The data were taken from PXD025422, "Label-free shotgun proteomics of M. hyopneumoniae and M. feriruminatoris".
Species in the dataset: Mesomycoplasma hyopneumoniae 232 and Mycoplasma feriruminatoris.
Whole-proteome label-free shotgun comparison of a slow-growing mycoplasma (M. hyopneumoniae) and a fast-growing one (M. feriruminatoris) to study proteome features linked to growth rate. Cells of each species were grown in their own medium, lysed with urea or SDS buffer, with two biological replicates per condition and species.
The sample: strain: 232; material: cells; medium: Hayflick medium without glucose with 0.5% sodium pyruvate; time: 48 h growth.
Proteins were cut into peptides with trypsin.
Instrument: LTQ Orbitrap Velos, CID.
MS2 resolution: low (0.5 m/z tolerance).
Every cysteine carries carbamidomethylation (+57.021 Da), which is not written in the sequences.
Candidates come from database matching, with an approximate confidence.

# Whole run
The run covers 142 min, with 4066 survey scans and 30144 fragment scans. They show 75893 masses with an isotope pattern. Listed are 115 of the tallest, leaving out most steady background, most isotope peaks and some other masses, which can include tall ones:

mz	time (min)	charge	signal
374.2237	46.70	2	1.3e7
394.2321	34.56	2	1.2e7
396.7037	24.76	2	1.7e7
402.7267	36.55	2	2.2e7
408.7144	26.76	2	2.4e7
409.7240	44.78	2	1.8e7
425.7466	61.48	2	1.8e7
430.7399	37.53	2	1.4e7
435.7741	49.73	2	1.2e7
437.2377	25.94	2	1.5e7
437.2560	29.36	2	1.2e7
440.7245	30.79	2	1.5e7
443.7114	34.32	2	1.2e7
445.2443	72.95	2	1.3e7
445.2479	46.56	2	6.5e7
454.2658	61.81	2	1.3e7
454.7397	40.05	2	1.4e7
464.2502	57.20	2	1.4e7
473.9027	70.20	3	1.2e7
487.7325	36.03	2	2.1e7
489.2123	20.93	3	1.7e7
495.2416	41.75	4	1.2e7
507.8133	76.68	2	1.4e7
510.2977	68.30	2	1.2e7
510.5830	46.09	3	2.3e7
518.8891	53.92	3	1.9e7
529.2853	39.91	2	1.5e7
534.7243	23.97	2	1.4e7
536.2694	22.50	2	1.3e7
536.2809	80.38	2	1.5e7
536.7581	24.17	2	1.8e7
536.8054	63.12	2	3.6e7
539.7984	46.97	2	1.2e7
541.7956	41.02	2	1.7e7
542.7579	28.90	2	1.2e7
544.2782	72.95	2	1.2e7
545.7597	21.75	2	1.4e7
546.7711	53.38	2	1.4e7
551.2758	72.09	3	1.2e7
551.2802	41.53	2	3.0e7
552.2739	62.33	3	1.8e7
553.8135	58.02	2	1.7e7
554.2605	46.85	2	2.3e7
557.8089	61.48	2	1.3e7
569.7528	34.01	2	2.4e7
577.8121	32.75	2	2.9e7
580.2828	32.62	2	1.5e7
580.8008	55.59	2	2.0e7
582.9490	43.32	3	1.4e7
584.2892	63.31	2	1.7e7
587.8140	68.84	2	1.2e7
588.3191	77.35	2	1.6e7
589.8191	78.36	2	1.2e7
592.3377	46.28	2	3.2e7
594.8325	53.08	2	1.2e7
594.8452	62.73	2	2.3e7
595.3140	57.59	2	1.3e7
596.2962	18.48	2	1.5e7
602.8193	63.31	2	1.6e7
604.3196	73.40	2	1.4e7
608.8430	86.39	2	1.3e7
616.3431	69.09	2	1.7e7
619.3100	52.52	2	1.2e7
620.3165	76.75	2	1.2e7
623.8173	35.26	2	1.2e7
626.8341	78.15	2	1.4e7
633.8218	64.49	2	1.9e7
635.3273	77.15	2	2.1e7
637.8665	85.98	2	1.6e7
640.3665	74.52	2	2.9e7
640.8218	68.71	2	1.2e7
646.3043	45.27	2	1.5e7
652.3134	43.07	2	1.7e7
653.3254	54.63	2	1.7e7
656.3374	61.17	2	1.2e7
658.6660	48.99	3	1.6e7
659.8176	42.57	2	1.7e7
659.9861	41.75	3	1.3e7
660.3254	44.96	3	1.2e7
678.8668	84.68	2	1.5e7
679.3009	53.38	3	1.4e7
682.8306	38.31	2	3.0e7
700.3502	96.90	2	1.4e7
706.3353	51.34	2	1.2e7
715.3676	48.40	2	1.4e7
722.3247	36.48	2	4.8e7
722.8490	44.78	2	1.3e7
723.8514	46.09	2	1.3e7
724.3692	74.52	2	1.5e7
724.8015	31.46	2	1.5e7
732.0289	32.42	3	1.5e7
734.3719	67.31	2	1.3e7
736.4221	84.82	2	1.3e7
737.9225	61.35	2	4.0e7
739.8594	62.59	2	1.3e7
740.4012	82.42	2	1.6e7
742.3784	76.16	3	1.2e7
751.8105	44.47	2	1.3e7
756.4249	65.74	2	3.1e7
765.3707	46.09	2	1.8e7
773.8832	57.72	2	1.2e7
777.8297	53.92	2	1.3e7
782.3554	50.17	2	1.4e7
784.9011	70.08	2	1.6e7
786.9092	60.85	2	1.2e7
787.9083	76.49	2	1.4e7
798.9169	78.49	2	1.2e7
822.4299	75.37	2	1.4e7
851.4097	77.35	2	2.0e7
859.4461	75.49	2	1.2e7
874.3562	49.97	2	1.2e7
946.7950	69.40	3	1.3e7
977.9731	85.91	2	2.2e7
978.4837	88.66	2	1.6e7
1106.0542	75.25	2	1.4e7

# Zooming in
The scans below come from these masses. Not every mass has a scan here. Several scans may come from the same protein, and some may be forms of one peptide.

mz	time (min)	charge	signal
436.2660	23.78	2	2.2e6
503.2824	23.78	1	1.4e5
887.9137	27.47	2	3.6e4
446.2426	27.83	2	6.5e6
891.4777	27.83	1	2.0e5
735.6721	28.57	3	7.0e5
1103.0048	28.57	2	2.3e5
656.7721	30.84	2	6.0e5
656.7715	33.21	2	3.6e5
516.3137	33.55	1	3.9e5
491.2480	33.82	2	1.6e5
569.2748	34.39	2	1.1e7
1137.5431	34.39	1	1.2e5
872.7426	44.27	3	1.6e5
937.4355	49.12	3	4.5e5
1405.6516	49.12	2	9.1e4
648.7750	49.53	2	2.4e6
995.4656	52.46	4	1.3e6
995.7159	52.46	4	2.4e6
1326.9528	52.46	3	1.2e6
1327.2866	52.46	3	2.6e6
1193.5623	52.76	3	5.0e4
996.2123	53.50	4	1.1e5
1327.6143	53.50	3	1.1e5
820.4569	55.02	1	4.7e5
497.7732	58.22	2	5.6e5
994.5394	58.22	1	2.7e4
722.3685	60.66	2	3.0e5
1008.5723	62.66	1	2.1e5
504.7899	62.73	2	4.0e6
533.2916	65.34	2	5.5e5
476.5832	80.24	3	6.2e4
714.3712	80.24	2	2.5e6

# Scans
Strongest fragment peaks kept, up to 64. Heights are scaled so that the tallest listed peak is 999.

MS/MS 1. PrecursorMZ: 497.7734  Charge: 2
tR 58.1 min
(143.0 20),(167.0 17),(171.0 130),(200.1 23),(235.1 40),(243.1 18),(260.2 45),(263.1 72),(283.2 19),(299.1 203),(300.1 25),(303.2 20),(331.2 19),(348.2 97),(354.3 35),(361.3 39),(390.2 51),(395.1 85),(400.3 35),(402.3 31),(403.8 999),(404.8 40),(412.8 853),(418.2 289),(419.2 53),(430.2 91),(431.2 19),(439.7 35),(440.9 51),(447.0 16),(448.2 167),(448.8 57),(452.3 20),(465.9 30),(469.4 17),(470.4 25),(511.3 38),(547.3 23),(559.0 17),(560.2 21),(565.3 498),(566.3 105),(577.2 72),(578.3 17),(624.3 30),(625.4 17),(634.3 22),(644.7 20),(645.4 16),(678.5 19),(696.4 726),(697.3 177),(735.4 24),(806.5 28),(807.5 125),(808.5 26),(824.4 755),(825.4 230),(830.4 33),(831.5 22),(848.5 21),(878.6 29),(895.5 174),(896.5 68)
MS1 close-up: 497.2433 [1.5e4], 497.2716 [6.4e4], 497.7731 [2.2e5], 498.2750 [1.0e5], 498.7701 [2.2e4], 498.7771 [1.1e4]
Sequences that fit:
* VAQMFGTIK (prob. 99%)
Source protein: Protein p102 (P102, Q601M0, Mesomycoplasma hyopneumoniae)
Peak annotations: 171.0: b2+, 260.2: y2+, 299.1: b3+, 361.3: y3+, 400.3: y4-H2O+, 403.8: y7-H2O++, 412.8: y7++, 418.2: y4+, 419.2: y4+ iso1, 430.2: b4+, 431.2: b4+ iso1, 448.2: y8++, 547.3: y5-H2O+, 560.2: b5-NH3+, 565.3: y5+, 566.3: y5+ iso1, 577.2: b5+, 578.3: b5+ iso1, 634.3: b6+, 696.4: y6+, 697.3: y6+ iso1, 735.4: b7+, 806.5: y7-H2O+, 807.5: y7-NH3+, 808.5: y7-NH3+ iso1, 824.4: y7+, 825.4: y7+ iso1, 830.4: b8-H2O+, 848.5: b8+, 895.5: y8+, 896.5: y8+ iso1

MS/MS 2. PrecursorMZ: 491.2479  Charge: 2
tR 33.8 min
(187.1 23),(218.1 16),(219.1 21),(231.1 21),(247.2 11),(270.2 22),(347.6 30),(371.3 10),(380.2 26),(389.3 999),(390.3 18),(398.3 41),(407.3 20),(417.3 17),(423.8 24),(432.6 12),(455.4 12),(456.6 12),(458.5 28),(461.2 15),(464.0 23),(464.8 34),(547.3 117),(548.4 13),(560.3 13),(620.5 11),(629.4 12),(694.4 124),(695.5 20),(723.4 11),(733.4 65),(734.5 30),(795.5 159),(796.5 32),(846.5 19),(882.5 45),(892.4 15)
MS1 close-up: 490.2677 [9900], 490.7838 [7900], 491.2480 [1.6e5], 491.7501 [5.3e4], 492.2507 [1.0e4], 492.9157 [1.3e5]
Sequences that fit:
* VSTFAEEAK (prob. 90%)
Source protein: Protein p102 (P102, Q601M0, Mesomycoplasma hyopneumoniae)
Peak annotations: 187.1: b2+, 270.2: b3-H2O+, 389.3: y7-H2O++, 398.3: y7++, 407.3: a4+, 547.3: y5+, 548.4: y5+ iso1, 694.4: y6+, 695.5: y6+ iso1, 795.5: y7+, 796.5: y7+ iso1, 882.5: y8+

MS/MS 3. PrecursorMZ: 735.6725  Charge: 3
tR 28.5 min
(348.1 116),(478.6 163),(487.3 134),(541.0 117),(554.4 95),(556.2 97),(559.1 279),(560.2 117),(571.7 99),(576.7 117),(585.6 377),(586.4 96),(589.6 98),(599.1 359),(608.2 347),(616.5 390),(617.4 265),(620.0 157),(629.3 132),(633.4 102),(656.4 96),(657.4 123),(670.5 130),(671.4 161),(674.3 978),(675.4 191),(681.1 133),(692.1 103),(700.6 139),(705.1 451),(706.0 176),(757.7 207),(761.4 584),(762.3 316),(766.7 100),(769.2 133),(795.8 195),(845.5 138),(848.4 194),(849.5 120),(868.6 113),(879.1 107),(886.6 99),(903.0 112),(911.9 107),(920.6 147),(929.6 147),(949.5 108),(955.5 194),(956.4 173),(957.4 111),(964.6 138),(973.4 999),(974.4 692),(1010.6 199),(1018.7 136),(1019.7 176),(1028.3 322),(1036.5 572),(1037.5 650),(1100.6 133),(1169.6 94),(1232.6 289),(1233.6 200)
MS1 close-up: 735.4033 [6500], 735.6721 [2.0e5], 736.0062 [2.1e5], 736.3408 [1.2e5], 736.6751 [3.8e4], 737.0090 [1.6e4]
Sequences that fit:
* GQSQSQQTQPVSTSSPQTSQN (prob. 90%)
Source protein: Protein p102 (P102, Q601M0, Mesomycoplasma hyopneumoniae)
Peak annotations: 348.1: y3+, 585.6: b11++, 620.0: b12-H2O++, 656.4: y6-H2O+, 670.5: b13-H2O++, 674.3: y6+, 675.4: y6+ iso1, 761.4: y7+, 762.3: y7+ iso1, 766.7: b15++, 845.5: b8+, 848.4: y8+, 849.5: y8+ iso1, 879.1: b17++, 920.6: b18-H2O++, 929.6: b18++, 949.5: y9+, 955.5: b9-H2O+, 973.4: b9+ or b19++, 1036.5: y10+, 1169.6: b11+, 1232.6: y12+, 1233.6: y12+ iso1

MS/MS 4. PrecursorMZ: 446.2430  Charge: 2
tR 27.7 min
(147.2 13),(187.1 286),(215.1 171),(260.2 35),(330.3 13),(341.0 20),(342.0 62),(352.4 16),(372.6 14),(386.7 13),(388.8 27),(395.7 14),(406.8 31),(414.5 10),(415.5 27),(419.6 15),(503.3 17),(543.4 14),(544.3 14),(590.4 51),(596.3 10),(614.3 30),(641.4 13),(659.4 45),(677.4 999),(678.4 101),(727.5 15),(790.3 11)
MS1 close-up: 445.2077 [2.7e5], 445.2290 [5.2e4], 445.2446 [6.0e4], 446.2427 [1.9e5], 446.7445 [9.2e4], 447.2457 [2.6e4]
Sequences that fit:
* TLSSNEIK (prob. 99%)
Source protein: Protein p102 (P102, Q601M0, Mesomycoplasma hyopneumoniae)
Peak annotations: 147.2: y1+, 187.1: a2+, 215.1: b2+, 260.2: y2+, 590.4: y5+, 614.3: b6-H2O+, 659.4: y6-H2O+, 677.4: y6+, 678.4: y6+ iso1

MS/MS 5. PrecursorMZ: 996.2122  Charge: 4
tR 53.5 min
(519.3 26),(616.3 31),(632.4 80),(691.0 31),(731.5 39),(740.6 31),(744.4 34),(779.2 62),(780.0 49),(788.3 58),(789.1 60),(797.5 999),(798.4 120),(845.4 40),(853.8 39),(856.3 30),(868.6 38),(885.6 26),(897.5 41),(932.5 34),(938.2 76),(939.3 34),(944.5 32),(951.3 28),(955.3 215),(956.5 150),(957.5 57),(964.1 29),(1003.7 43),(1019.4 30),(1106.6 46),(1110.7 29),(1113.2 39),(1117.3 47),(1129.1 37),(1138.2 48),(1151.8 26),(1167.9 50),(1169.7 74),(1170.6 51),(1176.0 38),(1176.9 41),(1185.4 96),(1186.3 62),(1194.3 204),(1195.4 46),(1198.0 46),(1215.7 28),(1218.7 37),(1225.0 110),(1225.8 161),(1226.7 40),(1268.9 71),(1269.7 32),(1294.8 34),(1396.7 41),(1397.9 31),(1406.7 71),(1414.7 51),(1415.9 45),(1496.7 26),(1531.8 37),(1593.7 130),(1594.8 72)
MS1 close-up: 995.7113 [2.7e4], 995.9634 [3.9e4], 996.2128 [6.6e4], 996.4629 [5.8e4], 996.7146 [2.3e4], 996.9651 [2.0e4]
Sequences that fit:
* GQSQSQQTQPVSTSSPQTSQNSLPN(deam)STSSSNSVLENEK picked at isotope +2 (prob. 90%)
Source protein: Protein p102 (P102, Q601M0, Mesomycoplasma hyopneumoniae)
Peak annotations: 519.3: y4+, 616.3: b6+, 632.4: y5+, 731.5: y6+, 744.4: b7+, 797.5: y15++, 845.4: b8+, 932.5: y8+, 955.3: b9-H2O+, 956.5: b9-H2O+ iso1, 1019.4: y9+, 1106.6: y10+, 1169.7: b11+, 1170.6: b11+ iso1, 1194.3: b23++, 1225.0: y23++, 1294.8: y12+, 1496.7: y14+, 1531.8: b15+, 1593.7: y15+, 1594.8: y15+ iso1

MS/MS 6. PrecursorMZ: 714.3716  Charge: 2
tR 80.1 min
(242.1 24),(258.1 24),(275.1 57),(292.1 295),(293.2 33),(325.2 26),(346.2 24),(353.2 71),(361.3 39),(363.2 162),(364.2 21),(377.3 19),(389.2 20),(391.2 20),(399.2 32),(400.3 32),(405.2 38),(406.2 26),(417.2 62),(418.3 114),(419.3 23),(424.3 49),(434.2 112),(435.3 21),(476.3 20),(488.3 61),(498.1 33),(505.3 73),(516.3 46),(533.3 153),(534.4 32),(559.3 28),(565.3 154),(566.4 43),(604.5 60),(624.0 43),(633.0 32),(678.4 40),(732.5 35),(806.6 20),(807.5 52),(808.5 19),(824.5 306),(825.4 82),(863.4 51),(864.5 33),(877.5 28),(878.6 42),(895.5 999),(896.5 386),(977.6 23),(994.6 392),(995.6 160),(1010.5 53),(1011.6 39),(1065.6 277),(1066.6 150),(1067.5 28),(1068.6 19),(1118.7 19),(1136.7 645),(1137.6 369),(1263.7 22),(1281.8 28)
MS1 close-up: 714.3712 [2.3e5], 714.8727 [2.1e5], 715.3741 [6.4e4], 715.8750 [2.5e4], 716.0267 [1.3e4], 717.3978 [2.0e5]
Against scan 1, this peptide measures about 433.20 Da heavier. The peaks in common include scan 1's y3+, y4+, y5+, y7+ and y8+. Moved by the same mass: that scan's b2+ to 604.5 (b6+ here), b3+ to 732.5 (b7+ here), b4+ to 863.4 (b8+ here), b5+ to 1010.5 (b9+ here), b8+ to 1281.8 (b12+ here).
Sequences that fit:
* YQAAVAQMFGTIK (prob. 99%)
Source protein: Protein p102 (P102, Q601M0, Mesomycoplasma hyopneumoniae)
Peak annotations: 242.1: y2-H2O+, 275.1: b2-NH3+, 292.1: b2+, 346.2: b3-NH3+, 361.3: y3+, 363.2: b3+, 364.2: b3+ iso1, 417.2: b4-NH3+, 418.3: y4+, 419.3: y4+ iso1, 434.2: b4+, 435.3: b4+ iso1, 505.3: a5+, 516.3: b5-NH3+, 533.3: b5+, 534.4: b5+ iso1, 565.3: y5+, 566.4: y5+ iso1, 604.5: b6+, 633.0: y12++, 678.4: y6-H2O+, 732.5: b7+, 807.5: y7-NH3+, 808.5: y7-NH3+ iso1, 824.5: y7+, 825.4: y7+ iso1, 863.4: b8+, 864.5: b8+ iso1, 877.5: y8-H2O+, 878.6: y8-NH3+, 895.5: y8+, 896.5: y8+ iso1, 977.6: y9-NH3+, 994.6: y9+, 995.6: y9+ iso1, 1010.5: b9+, 1011.6: b9+ iso1, 1065.6: y10+, 1066.6: y10+ iso1, 1118.7: y11-H2O+, 1136.7: y11+, 1137.6: y11+ iso1, 1263.7: b12-H2O+, 1281.8: b12+

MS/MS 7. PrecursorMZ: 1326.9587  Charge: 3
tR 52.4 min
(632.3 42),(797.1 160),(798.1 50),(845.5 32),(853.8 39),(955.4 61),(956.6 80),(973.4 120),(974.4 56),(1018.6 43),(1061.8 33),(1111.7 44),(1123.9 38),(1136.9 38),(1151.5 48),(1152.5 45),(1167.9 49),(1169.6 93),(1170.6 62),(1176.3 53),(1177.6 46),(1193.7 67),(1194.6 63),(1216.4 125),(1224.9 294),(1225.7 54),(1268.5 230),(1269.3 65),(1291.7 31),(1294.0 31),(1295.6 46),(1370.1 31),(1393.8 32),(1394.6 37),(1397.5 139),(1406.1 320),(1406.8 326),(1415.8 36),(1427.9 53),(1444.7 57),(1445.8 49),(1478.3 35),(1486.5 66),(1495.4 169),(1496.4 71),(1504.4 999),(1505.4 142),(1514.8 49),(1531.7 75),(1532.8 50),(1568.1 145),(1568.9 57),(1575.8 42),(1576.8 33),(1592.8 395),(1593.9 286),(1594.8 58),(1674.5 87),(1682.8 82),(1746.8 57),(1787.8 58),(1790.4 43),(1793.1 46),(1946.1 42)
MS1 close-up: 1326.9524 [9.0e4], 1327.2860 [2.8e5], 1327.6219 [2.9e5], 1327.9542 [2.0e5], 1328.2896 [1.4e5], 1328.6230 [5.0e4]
Sequences that fit:
* GQSQSQQTQPVSTSSPQTSQNSLPNSTSSSNSVLENEK (prob. 90%)
Source protein: Protein p102 (P102, Q601M0, Mesomycoplasma hyopneumoniae)
Peak annotations: 632.3: y5+, 797.1: y15++, 845.5: b8+, 955.4: b9-H2O+, 973.4: b9+, 974.4: b9+ iso1, 1151.5: b11-H2O+, 1169.6: b11+, 1170.6: b11+ iso1, 1176.3: y22++, 1193.7: y11+, 1194.6: y11+ iso1, 1224.9: y23++, 1268.5: y24++, 1393.8: b27++, 1406.1: y27++, 1444.7: b14+, 1445.8: b14+ iso1, 1514.8: b15-NH3+, 1531.7: b15+, 1532.8: b15+ iso1, 1568.1: y30++, 1575.8: y15-NH3+, 1576.8: y15-NH3+ iso1, 1592.8: y15+, 1593.9: y15+ iso1, 1674.5: b33++, 1682.8: y32++

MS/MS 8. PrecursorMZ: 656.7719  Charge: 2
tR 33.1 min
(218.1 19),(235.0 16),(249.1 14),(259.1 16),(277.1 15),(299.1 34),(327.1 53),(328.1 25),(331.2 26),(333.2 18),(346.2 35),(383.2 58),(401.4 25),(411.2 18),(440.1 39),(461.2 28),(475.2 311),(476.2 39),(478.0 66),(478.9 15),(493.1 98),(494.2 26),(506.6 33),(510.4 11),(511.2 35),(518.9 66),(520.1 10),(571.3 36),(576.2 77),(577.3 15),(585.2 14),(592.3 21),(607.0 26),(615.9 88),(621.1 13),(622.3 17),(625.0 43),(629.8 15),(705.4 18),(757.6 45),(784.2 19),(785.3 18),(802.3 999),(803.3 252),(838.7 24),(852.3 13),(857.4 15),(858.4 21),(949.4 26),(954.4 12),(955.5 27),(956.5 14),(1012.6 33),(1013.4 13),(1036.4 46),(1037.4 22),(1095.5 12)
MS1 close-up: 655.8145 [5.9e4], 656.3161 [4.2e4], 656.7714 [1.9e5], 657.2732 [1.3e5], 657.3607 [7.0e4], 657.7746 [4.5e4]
Sequences that fit:
* EFSM(ox)PEDQDAK (prob. 99%)
Source protein: Protein p102 (P102, Q601M0, Mesomycoplasma hyopneumoniae)
Peak annotations: 218.1: y2+, 333.2: y3+, 346.2: b3-H2O+, 461.2: y4+, 475.2: y8++, 493.1: b4-H2O+, 494.2: b4-H2O+ iso1, 511.2: b4+, 518.9: y9++, 576.2: y5+, 577.3: y5+ iso1, 592.3: y10++, 802.3: y7+, 803.3: y7+ iso1, 852.3: b7+, 949.4: y8+, 1036.4: y9+, 1037.4: y9+ iso1

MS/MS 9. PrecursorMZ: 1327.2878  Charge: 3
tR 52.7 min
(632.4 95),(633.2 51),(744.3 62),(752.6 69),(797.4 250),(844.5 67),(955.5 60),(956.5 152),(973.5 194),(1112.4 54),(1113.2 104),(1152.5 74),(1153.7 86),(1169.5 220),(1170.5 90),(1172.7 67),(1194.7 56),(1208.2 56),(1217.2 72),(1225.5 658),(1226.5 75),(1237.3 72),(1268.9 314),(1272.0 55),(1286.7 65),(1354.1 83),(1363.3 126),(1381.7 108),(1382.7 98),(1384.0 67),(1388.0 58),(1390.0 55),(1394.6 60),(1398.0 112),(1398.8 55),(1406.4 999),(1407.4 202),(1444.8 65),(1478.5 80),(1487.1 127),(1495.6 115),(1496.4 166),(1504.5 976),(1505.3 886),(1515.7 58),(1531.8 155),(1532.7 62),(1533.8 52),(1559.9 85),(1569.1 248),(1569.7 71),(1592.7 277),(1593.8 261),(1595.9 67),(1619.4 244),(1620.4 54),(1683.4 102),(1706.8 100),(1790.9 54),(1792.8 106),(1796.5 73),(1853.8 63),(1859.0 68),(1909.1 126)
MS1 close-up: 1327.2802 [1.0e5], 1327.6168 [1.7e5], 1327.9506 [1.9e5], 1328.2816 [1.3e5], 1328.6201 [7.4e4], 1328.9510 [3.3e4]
Sequences that fit:
* GQSQSQQTQPVSTSSPQTSQNSLPNSTSSSNSVLEN(deam)EK (prob. 35%)
* GQSQSQQTQPVSTSSPQTSQNSLPNSTSSSN(deam)SVLENEK (prob. 35%)
* GQSQSQQTQPVSTSSPQTSQNSLPN(deam)STSSSNSVLENEK (prob. 15%)
Source protein: Protein p102 (P102, Q601M0, Mesomycoplasma hyopneumoniae)
Peak annotations (first sequence): 744.3: b7+, 797.4: y15++, 955.5: b9-H2O+, 956.5: b9-NH3+, 973.5: b9+, 1152.5: b11-NH3+, 1169.5: b11+, 1170.5: b11+ iso1, 1194.7: y11+, 1225.5: y23++, 1268.9: y24++, 1406.4: y27++, 1444.8: b14+, 1504.5: y29++, 1531.8: b15+, 1532.7: b15+ iso1, 1706.8: y16+

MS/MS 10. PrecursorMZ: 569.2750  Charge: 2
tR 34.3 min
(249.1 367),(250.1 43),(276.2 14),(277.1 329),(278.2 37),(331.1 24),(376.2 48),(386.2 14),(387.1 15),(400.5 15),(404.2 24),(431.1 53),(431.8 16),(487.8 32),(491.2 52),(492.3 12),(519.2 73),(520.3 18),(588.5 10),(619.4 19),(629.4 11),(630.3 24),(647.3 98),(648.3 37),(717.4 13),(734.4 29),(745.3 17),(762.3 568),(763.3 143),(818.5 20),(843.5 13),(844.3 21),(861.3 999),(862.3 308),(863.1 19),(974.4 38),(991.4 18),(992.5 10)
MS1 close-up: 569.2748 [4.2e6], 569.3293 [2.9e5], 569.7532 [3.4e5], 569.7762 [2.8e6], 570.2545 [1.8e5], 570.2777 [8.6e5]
Sequences that fit:
* YLVDQDQEK (prob. 99%)
Source protein: Protein p102 (P102, Q601M0, Mesomycoplasma hyopneumoniae)
Peak annotations: 249.1: a2+, 277.1: b2+, 376.2: b3+, 404.2: y3+, 431.1: y7++, 487.8: y8++, 491.2: b4+, 492.3: b4+ iso1, 519.2: y4+, 520.3: y4+ iso1, 630.3: y5-NH3+, 647.3: y5+, 648.3: y5+ iso1, 734.4: b6+, 762.3: y6+, 763.3: y6+ iso1, 861.3: y7+, 991.4: b8+, 992.5: b8+ iso1

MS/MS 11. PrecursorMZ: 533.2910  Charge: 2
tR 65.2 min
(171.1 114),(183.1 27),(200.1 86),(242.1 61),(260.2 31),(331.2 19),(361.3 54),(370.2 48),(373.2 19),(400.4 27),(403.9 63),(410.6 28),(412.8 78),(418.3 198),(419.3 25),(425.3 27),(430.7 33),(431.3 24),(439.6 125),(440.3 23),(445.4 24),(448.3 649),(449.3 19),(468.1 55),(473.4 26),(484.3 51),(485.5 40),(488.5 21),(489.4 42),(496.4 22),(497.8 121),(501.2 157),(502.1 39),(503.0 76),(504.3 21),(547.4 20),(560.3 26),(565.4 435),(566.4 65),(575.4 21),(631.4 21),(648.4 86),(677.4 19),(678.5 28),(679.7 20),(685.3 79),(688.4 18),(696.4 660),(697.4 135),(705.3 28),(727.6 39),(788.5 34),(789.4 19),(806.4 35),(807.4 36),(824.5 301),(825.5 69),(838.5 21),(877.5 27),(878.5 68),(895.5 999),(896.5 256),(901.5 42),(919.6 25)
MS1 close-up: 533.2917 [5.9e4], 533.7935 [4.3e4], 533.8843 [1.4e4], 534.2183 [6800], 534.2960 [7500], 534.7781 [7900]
Compared with scan 1, the neutral mass is about 71.04 Da heavier. The peaks in common include scan 1's y2+, y3+, y4+, y5+, y6+, y7+, y8+ and y8++. Shifted by that mass: scan 1's b2+ to 242.1 (b3+ here), b3+ to 370.2 (b4+ here), b4+ to 501.2 (b5+ here), b5+ to 648.4 (b6+ here), b6+ to 705.3 (b7+ here).
Sequences that fit:
* AVAQMFGTIK (prob. 99%)
Source protein: Protein p102 (P102, Q601M0, Mesomycoplasma hyopneumoniae)
Peak annotations: 171.1: b2+, 242.1: b3+, 260.2: y2+, 361.3: y3+, 370.2: b4+, 400.4: y4-H2O+, 418.3: y4+, 419.3: y4+ iso1, 448.3: y8++, 484.3: b5-NH3+, 497.8: y9++, 501.2: b5+, 502.1: b5+ iso1, 547.4: y5-H2O+, 565.4: y5+, 566.4: y5+ iso1, 631.4: b6-NH3+, 648.4: b6+, 688.4: b7-NH3+, 696.4: y6+, 697.4: y6+ iso1, 705.3: b7+, 788.5: b8-H2O+, 807.4: y7-NH3+, 824.5: y7+, 825.5: y7+ iso1, 877.5: y8-H2O+, 878.5: y8-NH3+, 895.5: y8+, 896.5: y8+ iso1, 901.5: b9-H2O+, 919.6: b9+

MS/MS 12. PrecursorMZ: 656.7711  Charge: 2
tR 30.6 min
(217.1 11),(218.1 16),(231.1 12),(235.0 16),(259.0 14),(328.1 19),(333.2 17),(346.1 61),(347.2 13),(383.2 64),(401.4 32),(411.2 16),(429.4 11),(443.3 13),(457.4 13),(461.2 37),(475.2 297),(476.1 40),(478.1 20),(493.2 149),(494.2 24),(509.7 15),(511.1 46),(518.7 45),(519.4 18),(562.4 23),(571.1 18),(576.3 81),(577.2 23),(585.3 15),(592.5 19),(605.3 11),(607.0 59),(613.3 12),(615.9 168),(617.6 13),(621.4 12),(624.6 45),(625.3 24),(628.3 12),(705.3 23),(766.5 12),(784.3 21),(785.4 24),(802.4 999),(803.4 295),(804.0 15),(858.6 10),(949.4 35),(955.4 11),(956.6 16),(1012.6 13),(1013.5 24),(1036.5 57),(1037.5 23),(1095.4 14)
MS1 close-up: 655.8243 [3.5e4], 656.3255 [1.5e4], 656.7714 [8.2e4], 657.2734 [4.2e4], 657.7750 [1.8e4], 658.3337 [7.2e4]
The same precursor as scan 8, but 2 min earlier. Shared peaks include scan 8's b4+, y4+, y5+, y7+, y8+, y8++, y9+ and y9++.
Sequences that fit:
* EFSM(ox)PEDQDAK (prob. 99%)
Source protein: Protein p102 (P102, Q601M0, Mesomycoplasma hyopneumoniae)
Peak annotations: 346.1: b3-H2O+, 461.2: y4+, 475.2: y8++, 493.2: b4-H2O+, 511.1: b4+, 518.7: y9++, 576.3: y5+, 577.2: y5+ iso1, 705.3: y6+, 784.3: y7-H2O+, 785.4: y7-NH3+, 802.4: y7+, 803.4: y7+ iso1, 949.4: y8+, 1036.5: y9+, 1037.5: y9+ iso1

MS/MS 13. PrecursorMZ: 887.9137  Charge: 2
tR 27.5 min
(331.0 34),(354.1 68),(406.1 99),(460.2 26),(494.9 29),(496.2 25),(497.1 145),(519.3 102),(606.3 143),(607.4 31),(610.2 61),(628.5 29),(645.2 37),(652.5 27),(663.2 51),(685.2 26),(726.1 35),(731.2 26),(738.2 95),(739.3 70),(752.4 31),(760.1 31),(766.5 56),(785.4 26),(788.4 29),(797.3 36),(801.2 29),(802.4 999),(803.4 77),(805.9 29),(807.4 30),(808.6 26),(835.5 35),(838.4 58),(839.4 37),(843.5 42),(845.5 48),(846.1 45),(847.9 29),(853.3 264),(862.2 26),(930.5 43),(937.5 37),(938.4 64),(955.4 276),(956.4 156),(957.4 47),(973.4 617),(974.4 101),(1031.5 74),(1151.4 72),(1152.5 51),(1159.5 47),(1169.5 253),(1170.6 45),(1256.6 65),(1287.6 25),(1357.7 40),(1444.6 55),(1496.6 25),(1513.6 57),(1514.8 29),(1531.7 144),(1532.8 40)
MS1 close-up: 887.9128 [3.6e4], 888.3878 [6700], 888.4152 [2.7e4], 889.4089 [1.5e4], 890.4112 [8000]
Relative to scan 3, this peptide measures about 430.18 Da lighter. The peaks in common include scan 3's b8+ and b11+. Moved by the same mass: that scan's y9+ to 519.3 (y5+ here), y10+ to 606.3 (y6+ here), y12+ to 802.4 (y8+ here).
Sequences that fit:
* GQSQSQQTQPVSTSSPQ (prob. 99%)
Source protein: Protein p102 (P102, Q601M0, Mesomycoplasma hyopneumoniae)
Peak annotations: 460.2: a5+, 519.3: y5+, 606.3: y6+, 607.4: y6+ iso1, 785.4: y8-NH3+, 802.4: y8+, 803.4: y8+ iso1, 845.5: b8+, 930.5: y9+, 955.4: b9-H2O+, 973.4: b9+, 974.4: b9+ iso1, 1031.5: y10+, 1159.5: y11+, 1169.5: b11+, 1170.6: b11+ iso1, 1256.6: b12+, 1287.6: y12+, 1357.7: b13+, 1444.6: b14+, 1513.6: b15-H2O+, 1531.7: b15+, 1532.8: b15+ iso1

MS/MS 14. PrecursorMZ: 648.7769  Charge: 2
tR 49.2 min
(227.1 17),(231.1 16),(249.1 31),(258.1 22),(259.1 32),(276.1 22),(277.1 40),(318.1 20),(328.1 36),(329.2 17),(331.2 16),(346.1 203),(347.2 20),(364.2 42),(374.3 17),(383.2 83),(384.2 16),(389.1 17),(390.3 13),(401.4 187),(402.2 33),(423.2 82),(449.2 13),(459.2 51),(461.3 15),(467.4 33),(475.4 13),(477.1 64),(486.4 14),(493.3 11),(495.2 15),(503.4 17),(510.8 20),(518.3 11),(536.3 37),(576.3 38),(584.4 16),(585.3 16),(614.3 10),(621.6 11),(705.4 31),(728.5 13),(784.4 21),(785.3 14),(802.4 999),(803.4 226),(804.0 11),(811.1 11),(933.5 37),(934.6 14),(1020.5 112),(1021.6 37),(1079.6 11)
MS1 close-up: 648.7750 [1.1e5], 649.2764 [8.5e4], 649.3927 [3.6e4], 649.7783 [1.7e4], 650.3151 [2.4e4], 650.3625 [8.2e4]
Against scan 12, the neutral mass is about 15.99 Da lighter. Recurring here: that scan's y5+, y6+ and y7+. Moved by the same mass, divided by the ion's charge: scan 12's y8+ to 933.5, y9+ to 1020.5, y9++ to 510.8.
Sequences that fit:
* EFSMPEDQDAK (prob. 99%)
Source protein: Protein p102 (P102, Q601M0, Mesomycoplasma hyopneumoniae)
Peak annotations: 249.1: a2+, 259.1: b2-H2O+, 277.1: b2+, 346.1: b3-H2O+, 364.2: b3+, 477.1: b4-H2O+, 510.8: y9++, 576.3: y5+, 705.4: y6+, 784.4: y7-H2O+, 802.4: y7+, 803.4: y7+ iso1, 933.5: y8+, 934.6: y8+ iso1, 1020.5: y9+, 1021.6: y9+ iso1

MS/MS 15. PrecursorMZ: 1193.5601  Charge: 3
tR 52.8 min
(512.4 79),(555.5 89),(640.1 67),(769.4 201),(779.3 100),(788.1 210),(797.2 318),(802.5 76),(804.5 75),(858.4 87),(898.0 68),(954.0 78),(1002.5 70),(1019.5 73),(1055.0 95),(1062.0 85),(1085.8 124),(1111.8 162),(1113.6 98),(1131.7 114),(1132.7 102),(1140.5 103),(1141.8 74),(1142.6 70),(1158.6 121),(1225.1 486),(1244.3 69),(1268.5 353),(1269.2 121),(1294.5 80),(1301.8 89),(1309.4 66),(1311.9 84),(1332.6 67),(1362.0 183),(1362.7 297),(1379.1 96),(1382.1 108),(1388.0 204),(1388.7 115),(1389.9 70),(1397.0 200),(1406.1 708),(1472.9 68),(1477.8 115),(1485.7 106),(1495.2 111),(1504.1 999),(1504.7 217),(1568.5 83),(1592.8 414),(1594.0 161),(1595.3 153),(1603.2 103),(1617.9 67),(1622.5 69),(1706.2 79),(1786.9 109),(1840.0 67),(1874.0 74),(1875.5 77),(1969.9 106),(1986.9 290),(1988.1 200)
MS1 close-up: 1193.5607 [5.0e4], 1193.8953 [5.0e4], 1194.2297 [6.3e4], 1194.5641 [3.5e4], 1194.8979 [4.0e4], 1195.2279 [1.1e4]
Relative to scan 7, this peptide measures about 400.20 Da lighter. Shared peaks include that scan's y15+, y15++, y24++ and y27++. Moved by the same mass: scan 7's b11+ to 769.4 (b7+ here), b15+ to 1131.7 (b11+ here).
Sequences that fit:
* SQQTQPVSTSSPQTSQNSLPNSTSSSNSVLENEK (prob. 99%)
Source protein: Protein p102 (P102, Q601M0, Mesomycoplasma hyopneumoniae)
Peak annotations: 769.4: b7+, 797.2: y15++, 954.0: y18++, 1002.5: y9-NH3+, 1019.5: y9+, 1062.0: y20++, 1111.8: y21++, 1113.6: b11-H2O+, 1131.7: b11+, 1132.7: b11+ iso1, 1268.5: y24++, 1294.5: y12+, 1311.9: y25++, 1362.0: y26++, 1406.1: y27++, 1477.8: y14-H2O+, 1504.1: y29++, 1592.8: y15+, 1594.0: y15+ iso1, 1595.3: b31++, 1786.9: b17+, 1874.0: b18+, 1969.9: b19-NH3+, 1986.9: b19+

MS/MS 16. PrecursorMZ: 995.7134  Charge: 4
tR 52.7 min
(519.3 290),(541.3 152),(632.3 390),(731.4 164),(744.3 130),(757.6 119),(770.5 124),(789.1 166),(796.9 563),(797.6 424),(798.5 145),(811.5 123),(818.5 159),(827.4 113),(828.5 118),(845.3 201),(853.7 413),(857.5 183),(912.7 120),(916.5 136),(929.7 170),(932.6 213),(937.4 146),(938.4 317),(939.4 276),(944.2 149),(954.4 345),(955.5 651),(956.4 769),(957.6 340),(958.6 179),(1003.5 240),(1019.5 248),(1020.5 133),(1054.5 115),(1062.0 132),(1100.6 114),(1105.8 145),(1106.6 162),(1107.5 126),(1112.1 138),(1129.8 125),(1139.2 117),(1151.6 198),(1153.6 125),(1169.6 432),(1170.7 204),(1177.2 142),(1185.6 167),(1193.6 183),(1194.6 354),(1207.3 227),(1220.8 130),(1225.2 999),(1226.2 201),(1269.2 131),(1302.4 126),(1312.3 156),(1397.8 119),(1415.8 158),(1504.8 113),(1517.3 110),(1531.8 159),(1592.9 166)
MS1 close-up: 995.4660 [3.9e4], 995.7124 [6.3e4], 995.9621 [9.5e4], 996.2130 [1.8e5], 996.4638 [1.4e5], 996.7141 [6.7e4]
Compared with scan 7, the neutral mass is about 0.97 Da heavier. Recurring here: scan 7's b8+, b11+, b15+, y5+, y11+, y15+, y15++ and y23++.
Sequences that fit:
* GQSQSQQTQPVSTSSPQTSQN(deam)SLPNSTSSSNSVLENEK (prob. 65%)
* GQSQSQQTQPVSTSSPQTSQ(deam)NSLPNSTSSSNSVLENEK (prob. 10%)
Source protein: Protein p102 (P102, Q601M0, Mesomycoplasma hyopneumoniae), if the peptide is right
Peak annotations (first sequence): 519.3: y4+, 632.3: y5+, 731.4: y6+, 744.3: b7+, 796.9: y15++, 818.5: y7+, 827.4: b8-H2O+, 845.3: b8+, 853.7: y16++, 932.6: y8+, 954.4: y18++, 955.5: b9-H2O+, 956.4: b9-NH3+, 957.6: b9-NH3+ iso1, 1019.5: y9+, 1020.5: y9+ iso1, 1062.0: y20++, 1106.6: y10+, 1107.5: y10+ iso1, 1151.6: b11-H2O+, 1169.6: b11+, 1170.7: b11+ iso1, 1185.6: b23-H2O++, 1193.6: y11+, 1194.6: b23++, 1225.2: y23++, 1312.3: y25++, 1531.8: b15+, 1592.9: y15+

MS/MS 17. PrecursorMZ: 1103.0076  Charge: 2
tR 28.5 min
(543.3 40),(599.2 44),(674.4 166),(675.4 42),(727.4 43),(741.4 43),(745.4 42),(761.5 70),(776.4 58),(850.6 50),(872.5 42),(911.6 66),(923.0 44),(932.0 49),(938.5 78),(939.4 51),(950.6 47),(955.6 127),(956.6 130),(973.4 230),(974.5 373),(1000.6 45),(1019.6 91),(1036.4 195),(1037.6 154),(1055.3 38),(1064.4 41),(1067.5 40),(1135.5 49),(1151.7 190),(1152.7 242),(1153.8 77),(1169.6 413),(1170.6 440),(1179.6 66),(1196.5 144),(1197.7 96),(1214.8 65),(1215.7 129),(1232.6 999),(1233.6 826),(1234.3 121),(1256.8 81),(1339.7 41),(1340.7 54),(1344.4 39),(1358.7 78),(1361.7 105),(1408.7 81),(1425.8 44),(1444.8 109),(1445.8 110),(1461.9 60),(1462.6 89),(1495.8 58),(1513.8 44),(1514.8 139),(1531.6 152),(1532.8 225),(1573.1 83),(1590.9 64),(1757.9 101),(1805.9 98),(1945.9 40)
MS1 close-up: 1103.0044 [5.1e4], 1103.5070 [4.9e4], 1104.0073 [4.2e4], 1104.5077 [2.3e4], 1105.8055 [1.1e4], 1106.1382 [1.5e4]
Same neutral mass as scan 3, in a different charge state and at about the same time. The peaks in common include scan 3's b11+, y6+, y7+, y10+ and y12+.
Sequences that fit:
* GQSQSQQTQPVSTSSPQTSQN (prob. 90%)
Source protein: Protein p102 (P102, Q601M0, Mesomycoplasma hyopneumoniae)
Peak annotations: 599.2: b6-NH3+, 674.4: y6+, 675.4: y6+ iso1, 727.4: b7-NH3+, 761.5: y7+, 955.6: b9-H2O+, 973.4: b9+, 1036.4: y10+, 1037.6: y10+ iso1, 1135.5: y11+, 1151.7: b11-H2O+, 1152.7: b11-NH3+, 1153.8: b11-NH3+ iso1, 1169.6: b11+, 1232.6: y12+, 1233.6: y12+ iso1, 1339.7: b13-H2O+, 1340.7: b13-NH3+, 1444.8: b14+, 1445.8: b14+ iso1, 1513.8: b15-H2O+, 1531.6: b15+

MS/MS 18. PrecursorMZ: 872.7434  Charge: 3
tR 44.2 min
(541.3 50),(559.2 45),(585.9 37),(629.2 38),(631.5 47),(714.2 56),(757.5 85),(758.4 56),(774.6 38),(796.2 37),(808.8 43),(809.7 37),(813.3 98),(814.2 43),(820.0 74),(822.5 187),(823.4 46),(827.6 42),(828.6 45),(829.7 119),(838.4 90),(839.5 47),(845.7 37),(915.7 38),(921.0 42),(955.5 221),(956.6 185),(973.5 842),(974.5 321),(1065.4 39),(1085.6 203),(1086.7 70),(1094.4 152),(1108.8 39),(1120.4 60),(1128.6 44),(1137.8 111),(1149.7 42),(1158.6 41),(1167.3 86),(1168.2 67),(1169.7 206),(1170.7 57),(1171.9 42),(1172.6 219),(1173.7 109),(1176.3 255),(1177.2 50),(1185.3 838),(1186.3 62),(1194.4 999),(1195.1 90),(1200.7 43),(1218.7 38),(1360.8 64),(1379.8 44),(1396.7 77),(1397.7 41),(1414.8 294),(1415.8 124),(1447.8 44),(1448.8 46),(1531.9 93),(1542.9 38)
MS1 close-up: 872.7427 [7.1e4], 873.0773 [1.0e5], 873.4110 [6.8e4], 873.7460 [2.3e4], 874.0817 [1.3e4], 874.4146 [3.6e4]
Relative to scan 17, the neutral mass is about 411.21 Da heavier. Recurring here: that scan's b9+, b11+ and b15+. Moved by the same mass: that scan's y6+ to 1085.6 (y10+ here), y7+ to 1172.6 (y11+ here), y10+ to 1447.8 (y14+ here).
Sequences that fit:
* GQSQSQQTQPVSTSSPQTSQNSLPN (prob. 90%)
Source protein: Protein p102 (P102, Q601M0, Mesomycoplasma hyopneumoniae)
Peak annotations: 757.5: b15-H2O++, 955.5: b9-H2O+, 973.5: b9+, 974.5: b9+ iso1, 1085.6: y10+, 1086.7: y10+ iso1, 1094.4: b21++, 1128.6: b22-H2O++, 1137.8: b22++, 1169.7: b11+, 1170.7: b11+ iso1, 1172.6: y11+, 1173.7: y11+ iso1, 1185.3: b23-H2O++, 1194.4: b23++, 1360.8: y13+, 1447.8: y14+, 1448.8: y14+ iso1, 1531.9: b15+

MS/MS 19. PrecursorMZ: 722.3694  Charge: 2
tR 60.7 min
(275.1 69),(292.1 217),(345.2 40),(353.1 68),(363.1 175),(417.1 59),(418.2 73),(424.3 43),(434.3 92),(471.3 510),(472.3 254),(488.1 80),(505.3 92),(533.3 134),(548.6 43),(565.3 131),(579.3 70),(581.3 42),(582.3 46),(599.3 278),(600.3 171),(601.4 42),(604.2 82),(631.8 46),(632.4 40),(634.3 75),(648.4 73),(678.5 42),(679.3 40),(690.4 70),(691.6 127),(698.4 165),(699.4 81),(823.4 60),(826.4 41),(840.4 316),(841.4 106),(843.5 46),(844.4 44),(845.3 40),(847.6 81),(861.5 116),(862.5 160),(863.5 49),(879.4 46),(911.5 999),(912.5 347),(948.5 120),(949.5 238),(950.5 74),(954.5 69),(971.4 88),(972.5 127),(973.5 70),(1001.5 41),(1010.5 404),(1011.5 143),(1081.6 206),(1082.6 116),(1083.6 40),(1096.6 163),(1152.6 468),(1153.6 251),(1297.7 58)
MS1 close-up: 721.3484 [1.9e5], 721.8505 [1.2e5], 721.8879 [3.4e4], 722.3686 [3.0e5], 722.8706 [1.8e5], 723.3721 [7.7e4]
Compared with scan 6, this peptide measures about 16.00 Da heavier. Shared peaks include scan 6's b2+, b3+, b4+, b5+, b6+, y4+ and y5+. Shifted by that mass: that scan's b8+ to 879.4, b12+ to 1297.7, y7+ to 840.4, y8+ to 911.5, y9+ to 1010.5.
Sequences that fit:
* YQAAVAQM(ox)FGTIK (prob. 99%)
Source protein: Protein p102 (P102, Q601M0, Mesomycoplasma hyopneumoniae)
Peak annotations: 275.1: b2-NH3+, 292.1: b2+, 345.2: b3-H2O+, 363.1: b3+, 417.1: b4-NH3+, 418.2: y4+, 434.3: b4+, 505.3: a5+, 533.3: b5+, 565.3: y5+, 604.2: b6+, 631.8: y12-H2O++, 823.4: y7-NH3+, 840.4: y7+, 841.4: y7+ iso1, 861.5: b8-H2O+, 862.5: b8-NH3+, 863.5: b8-NH3+ iso1, 879.4: b8+, 911.5: y8+, 912.5: y8+ iso1, 1010.5: y9+, 1011.5: y9+ iso1, 1081.6: y10+, 1082.6: y10+ iso1, 1152.6: y11+, 1153.6: y11+ iso1, 1297.7: b12+

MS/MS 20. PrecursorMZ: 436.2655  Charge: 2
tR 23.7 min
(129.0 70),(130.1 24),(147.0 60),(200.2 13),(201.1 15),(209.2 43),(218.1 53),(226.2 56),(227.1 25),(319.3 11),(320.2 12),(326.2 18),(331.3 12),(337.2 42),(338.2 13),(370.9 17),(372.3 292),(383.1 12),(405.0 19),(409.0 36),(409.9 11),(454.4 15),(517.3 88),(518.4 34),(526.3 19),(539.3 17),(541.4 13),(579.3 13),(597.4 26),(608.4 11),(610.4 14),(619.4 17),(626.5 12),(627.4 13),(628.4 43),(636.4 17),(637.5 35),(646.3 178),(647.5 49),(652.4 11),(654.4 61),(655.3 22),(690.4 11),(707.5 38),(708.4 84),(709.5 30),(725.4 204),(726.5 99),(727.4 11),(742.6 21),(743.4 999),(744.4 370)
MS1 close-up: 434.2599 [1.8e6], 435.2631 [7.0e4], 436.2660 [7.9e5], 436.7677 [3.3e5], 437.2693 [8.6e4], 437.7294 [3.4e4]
Sequences that fit:
* KPEVSLAK (prob. 99%)
Source protein: Protein p102 (P102, Q601M0, Mesomycoplasma hyopneumoniae)
Peak annotations: 129.0: y1-H2O+, 147.0: y1+, 209.2: b2-NH3+, 218.1: y2+, 226.2: b2+, 337.2: b3-H2O+, 372.3: y7++, 517.3: y5+, 518.4: y5+ iso1, 628.4: y6-H2O+, 637.5: b6-NH3+, 646.3: y6+, 647.5: y6+ iso1, 654.4: b6+, 655.3: b6+ iso1, 707.5: b7-H2O+, 708.4: b7-NH3+, 709.5: b7-NH3+ iso1, 725.4: b7+, 726.5: b7+ iso1, 743.4: y7+, 744.4: y7+ iso1

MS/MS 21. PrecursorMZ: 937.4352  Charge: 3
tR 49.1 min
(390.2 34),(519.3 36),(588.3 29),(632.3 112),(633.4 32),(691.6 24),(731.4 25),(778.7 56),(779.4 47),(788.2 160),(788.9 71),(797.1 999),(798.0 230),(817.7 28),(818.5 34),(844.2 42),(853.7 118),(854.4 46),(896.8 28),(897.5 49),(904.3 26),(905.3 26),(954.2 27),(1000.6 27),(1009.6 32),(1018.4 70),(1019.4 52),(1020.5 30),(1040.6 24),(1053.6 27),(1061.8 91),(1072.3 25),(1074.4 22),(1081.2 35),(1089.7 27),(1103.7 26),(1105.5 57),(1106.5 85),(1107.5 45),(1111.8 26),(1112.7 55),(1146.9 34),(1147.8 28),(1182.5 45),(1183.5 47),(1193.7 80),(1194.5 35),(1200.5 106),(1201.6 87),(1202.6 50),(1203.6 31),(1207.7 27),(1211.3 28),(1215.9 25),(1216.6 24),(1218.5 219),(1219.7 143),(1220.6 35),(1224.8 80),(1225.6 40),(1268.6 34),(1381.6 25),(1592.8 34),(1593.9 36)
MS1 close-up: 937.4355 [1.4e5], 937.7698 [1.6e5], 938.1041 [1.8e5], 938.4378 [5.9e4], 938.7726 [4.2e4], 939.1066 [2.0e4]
Compared with scan 15, the neutral mass is about 768.37 Da lighter. Shared peaks include that scan's y15+, y15++, y18++ and y20++. Moved by the same mass: scan 15's b17+ to 1018.4 (b10+ here), b18+ to 1105.5 (b11+ here), b19+ to 1218.5 (b12+ here).
Sequences that fit:
* STSSPQTSQNSLPNSTSSSNSVLENEK (prob. 99%)
Source protein: Protein p102 (P102, Q601M0, Mesomycoplasma hyopneumoniae)
Peak annotations: 390.2: y3+, 519.3: y4+, 588.3: b6+, 632.3: y5+, 633.4: y5+ iso1, 731.4: y6+, 788.2: y15-H2O++, 797.1: y15++, 818.5: y7+, 853.7: y16++, 904.3: b9+, 954.2: y18++, 1018.4: b10+, 1040.6: b21++, 1061.8: y20++, 1105.5: b11+, 1106.5: y10+, 1107.5: y10+ iso1, 1193.7: y11+, 1194.5: y11+ iso1, 1200.5: b12-H2O+, 1218.5: b12+, 1219.7: b12+ iso1, 1224.8: y23++, 1381.6: y13+, 1592.8: y15+, 1593.9: y15+ iso1

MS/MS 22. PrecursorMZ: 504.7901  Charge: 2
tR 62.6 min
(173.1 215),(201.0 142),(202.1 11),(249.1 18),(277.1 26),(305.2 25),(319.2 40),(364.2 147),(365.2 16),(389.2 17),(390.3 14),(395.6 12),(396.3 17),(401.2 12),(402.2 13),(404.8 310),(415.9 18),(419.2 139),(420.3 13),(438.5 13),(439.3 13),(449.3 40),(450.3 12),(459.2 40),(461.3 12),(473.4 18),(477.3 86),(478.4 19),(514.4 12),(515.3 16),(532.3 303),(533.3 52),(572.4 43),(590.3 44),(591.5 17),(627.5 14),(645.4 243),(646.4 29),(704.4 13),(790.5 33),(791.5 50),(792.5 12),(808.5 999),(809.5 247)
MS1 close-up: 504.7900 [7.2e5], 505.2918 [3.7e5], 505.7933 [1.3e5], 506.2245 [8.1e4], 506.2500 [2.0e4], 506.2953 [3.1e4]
Sequences that fit:
* SIYLLNTGK (prob. 99%)
Source protein: Protein p102 (P102, Q601M0, Mesomycoplasma hyopneumoniae)
Peak annotations: 173.1: a2+, 201.0: b2+, 305.2: y3+, 364.2: b3+, 365.2: b3+ iso1, 404.8: y7++, 419.2: y4+, 420.3: y4+ iso1, 449.3: a4+, 459.2: b4-H2O+, 477.3: b4+, 478.4: b4+ iso1, 532.3: y5+, 533.3: y5+ iso1, 572.4: b5-H2O+, 590.3: b5+, 591.5: b5+ iso1, 645.4: y6+, 646.4: y6+ iso1, 790.5: y7-H2O+, 791.5: y7-NH3+, 792.5: y7-NH3+ iso1, 808.5: y7+, 809.5: y7+ iso1

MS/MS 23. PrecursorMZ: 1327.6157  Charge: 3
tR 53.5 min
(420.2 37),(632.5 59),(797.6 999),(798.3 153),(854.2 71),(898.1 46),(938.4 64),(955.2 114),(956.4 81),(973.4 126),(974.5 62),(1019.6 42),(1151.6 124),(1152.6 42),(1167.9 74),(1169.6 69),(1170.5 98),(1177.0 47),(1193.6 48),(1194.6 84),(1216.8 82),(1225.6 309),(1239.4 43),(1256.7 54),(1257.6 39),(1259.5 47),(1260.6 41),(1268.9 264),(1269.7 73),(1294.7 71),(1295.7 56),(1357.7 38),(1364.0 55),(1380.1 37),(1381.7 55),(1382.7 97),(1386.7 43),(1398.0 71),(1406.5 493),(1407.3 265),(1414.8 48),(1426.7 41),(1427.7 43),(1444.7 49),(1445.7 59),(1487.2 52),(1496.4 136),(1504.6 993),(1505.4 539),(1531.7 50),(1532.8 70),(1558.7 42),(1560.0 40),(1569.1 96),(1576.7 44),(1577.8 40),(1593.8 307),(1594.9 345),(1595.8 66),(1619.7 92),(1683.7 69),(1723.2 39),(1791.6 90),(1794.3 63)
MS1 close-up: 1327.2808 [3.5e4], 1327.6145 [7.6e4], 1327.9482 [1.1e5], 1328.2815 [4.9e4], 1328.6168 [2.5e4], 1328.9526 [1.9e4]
Sequences that fit:
* GQSQSQQTQPVSTSSPQTSQN(deam)SLPN(deam)STSSSNSVLENEK (prob. 35%)
* GQSQSQQTQPVSTSSPQTSQ(deam)NSLPN(deam)STSSSNSVLENEK (prob. 25%)
* GQSQSQQTQPVSTSSPQ(deam)TSQNSLPN(deam)STSSSNSVLENEK (prob. 25%)
Source protein: Protein p102 (P102, Q601M0, Mesomycoplasma hyopneumoniae), if the peptide is right
Peak annotations (first sequence): 632.5: y5+, 797.6: y15++, 955.2: y18++ or b9-H2O+, 973.4: b9+, 974.5: b9+ iso1, 1019.6: y9+, 1151.6: b11-H2O+, 1169.6: b11+, 1177.0: y22++, 1193.6: y11+, 1194.6: b23++, 1216.8: y23-H2O++, 1225.6: y23++, 1256.7: b12+, 1257.6: b12+ iso1, 1268.9: y24++, 1294.7: y12+, 1295.7: y12+ iso1, 1357.7: b13+, 1381.7: y13+, 1406.5: y27++, 1426.7: b14-H2O+, 1427.7: b14-NH3+, 1444.7: b14+, 1504.6: y29++, 1531.7: b15+, 1569.1: y30++, 1576.7: y15-NH3+, 1577.8: y15-NH3+ iso1, 1593.8: y15+, 1594.9: y15+ iso1, 1619.7: y31++

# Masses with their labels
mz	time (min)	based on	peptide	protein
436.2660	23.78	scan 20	KPEVSLAK	P102
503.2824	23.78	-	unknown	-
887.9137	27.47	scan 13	GQSQSQQTQPVSTSSPQ	P102
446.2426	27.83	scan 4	TLSSNEIK	P102
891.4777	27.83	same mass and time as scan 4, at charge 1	TLSSNEIK	P102
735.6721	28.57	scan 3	GQSQSQQTQPVSTSSPQTSQN	P102
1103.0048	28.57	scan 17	GQSQSQQTQPVSTSSPQTSQN	P102
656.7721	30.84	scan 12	EFSM(ox)PEDQDAK	P102
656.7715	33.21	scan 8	EFSM(ox)PEDQDAK	P102
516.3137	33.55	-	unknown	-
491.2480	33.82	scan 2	VSTFAEEAK	P102
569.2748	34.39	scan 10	YLVDQDQEK	P102
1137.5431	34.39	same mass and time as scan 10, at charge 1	YLVDQDQEK	P102
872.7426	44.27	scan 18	GQSQSQQTQPVSTSSPQTSQNSLPN	P102
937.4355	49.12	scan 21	STSSPQTSQNSLPNSTSSSNSVLENEK	P102
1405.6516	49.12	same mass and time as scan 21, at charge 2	STSSPQTSQNSLPNSTSSSNSVLENEK	P102
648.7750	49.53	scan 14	EFSMPEDQDAK	P102
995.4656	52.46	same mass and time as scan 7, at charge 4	GQSQSQQTQPVSTSSPQTSQNSLPNSTSSSNSVLENEK	P102
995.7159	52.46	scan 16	GQSQSQQTQPVSTSSPQTSQN(deam)SLPNSTSSSNSVLENEK (uncertain)	P102, if the peptide is right
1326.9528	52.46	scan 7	GQSQSQQTQPVSTSSPQTSQNSLPNSTSSSNSVLENEK	P102
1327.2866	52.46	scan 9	GQSQSQQTQPVSTSSPQTSQNSLPNSTSSSNSVLEN(deam)EK (site uncertain)	P102
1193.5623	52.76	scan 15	SQQTQPVSTSSPQTSQNSLPNSTSSSNSVLENEK	P102
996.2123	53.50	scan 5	GQSQSQQTQPVSTSSPQTSQNSLPN(deam)STSSSNSVLENEK picked at isotope +2	P102
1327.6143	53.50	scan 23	GQSQSQQTQPVSTSSPQTSQN(deam)SLPN(deam)STSSSNSVLENEK (only a guess)	P102, if the peptide is right
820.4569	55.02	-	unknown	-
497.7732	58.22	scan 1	VAQMFGTIK	P102
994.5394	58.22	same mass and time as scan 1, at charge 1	VAQMFGTIK	P102
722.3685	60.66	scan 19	YQAAVAQM(ox)FGTIK	P102
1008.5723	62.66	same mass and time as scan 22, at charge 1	SIYLLNTGK	P102
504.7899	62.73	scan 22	SIYLLNTGK	P102
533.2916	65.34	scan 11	AVAQMFGTIK	P102
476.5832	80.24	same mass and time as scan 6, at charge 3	YQAAVAQMFGTIK	P102
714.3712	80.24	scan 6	YQAAVAQMFGTIK	P102

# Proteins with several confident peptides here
- Scans 1, 2, 3, 4, 5, 6, 7, 8, 9, 10, 11, 12, 13, 14, 15, 17, 18, 19, 20, 21 and 22: 15 peptides of Protein p102 (P102, Q601M0, Mesomycoplasma hyopneumoniae). These scans cover residues 426-438, 442-460, 486-503, 534-541 and 552-598 of its 904 residues. Scans 16 and 23 may belong here too.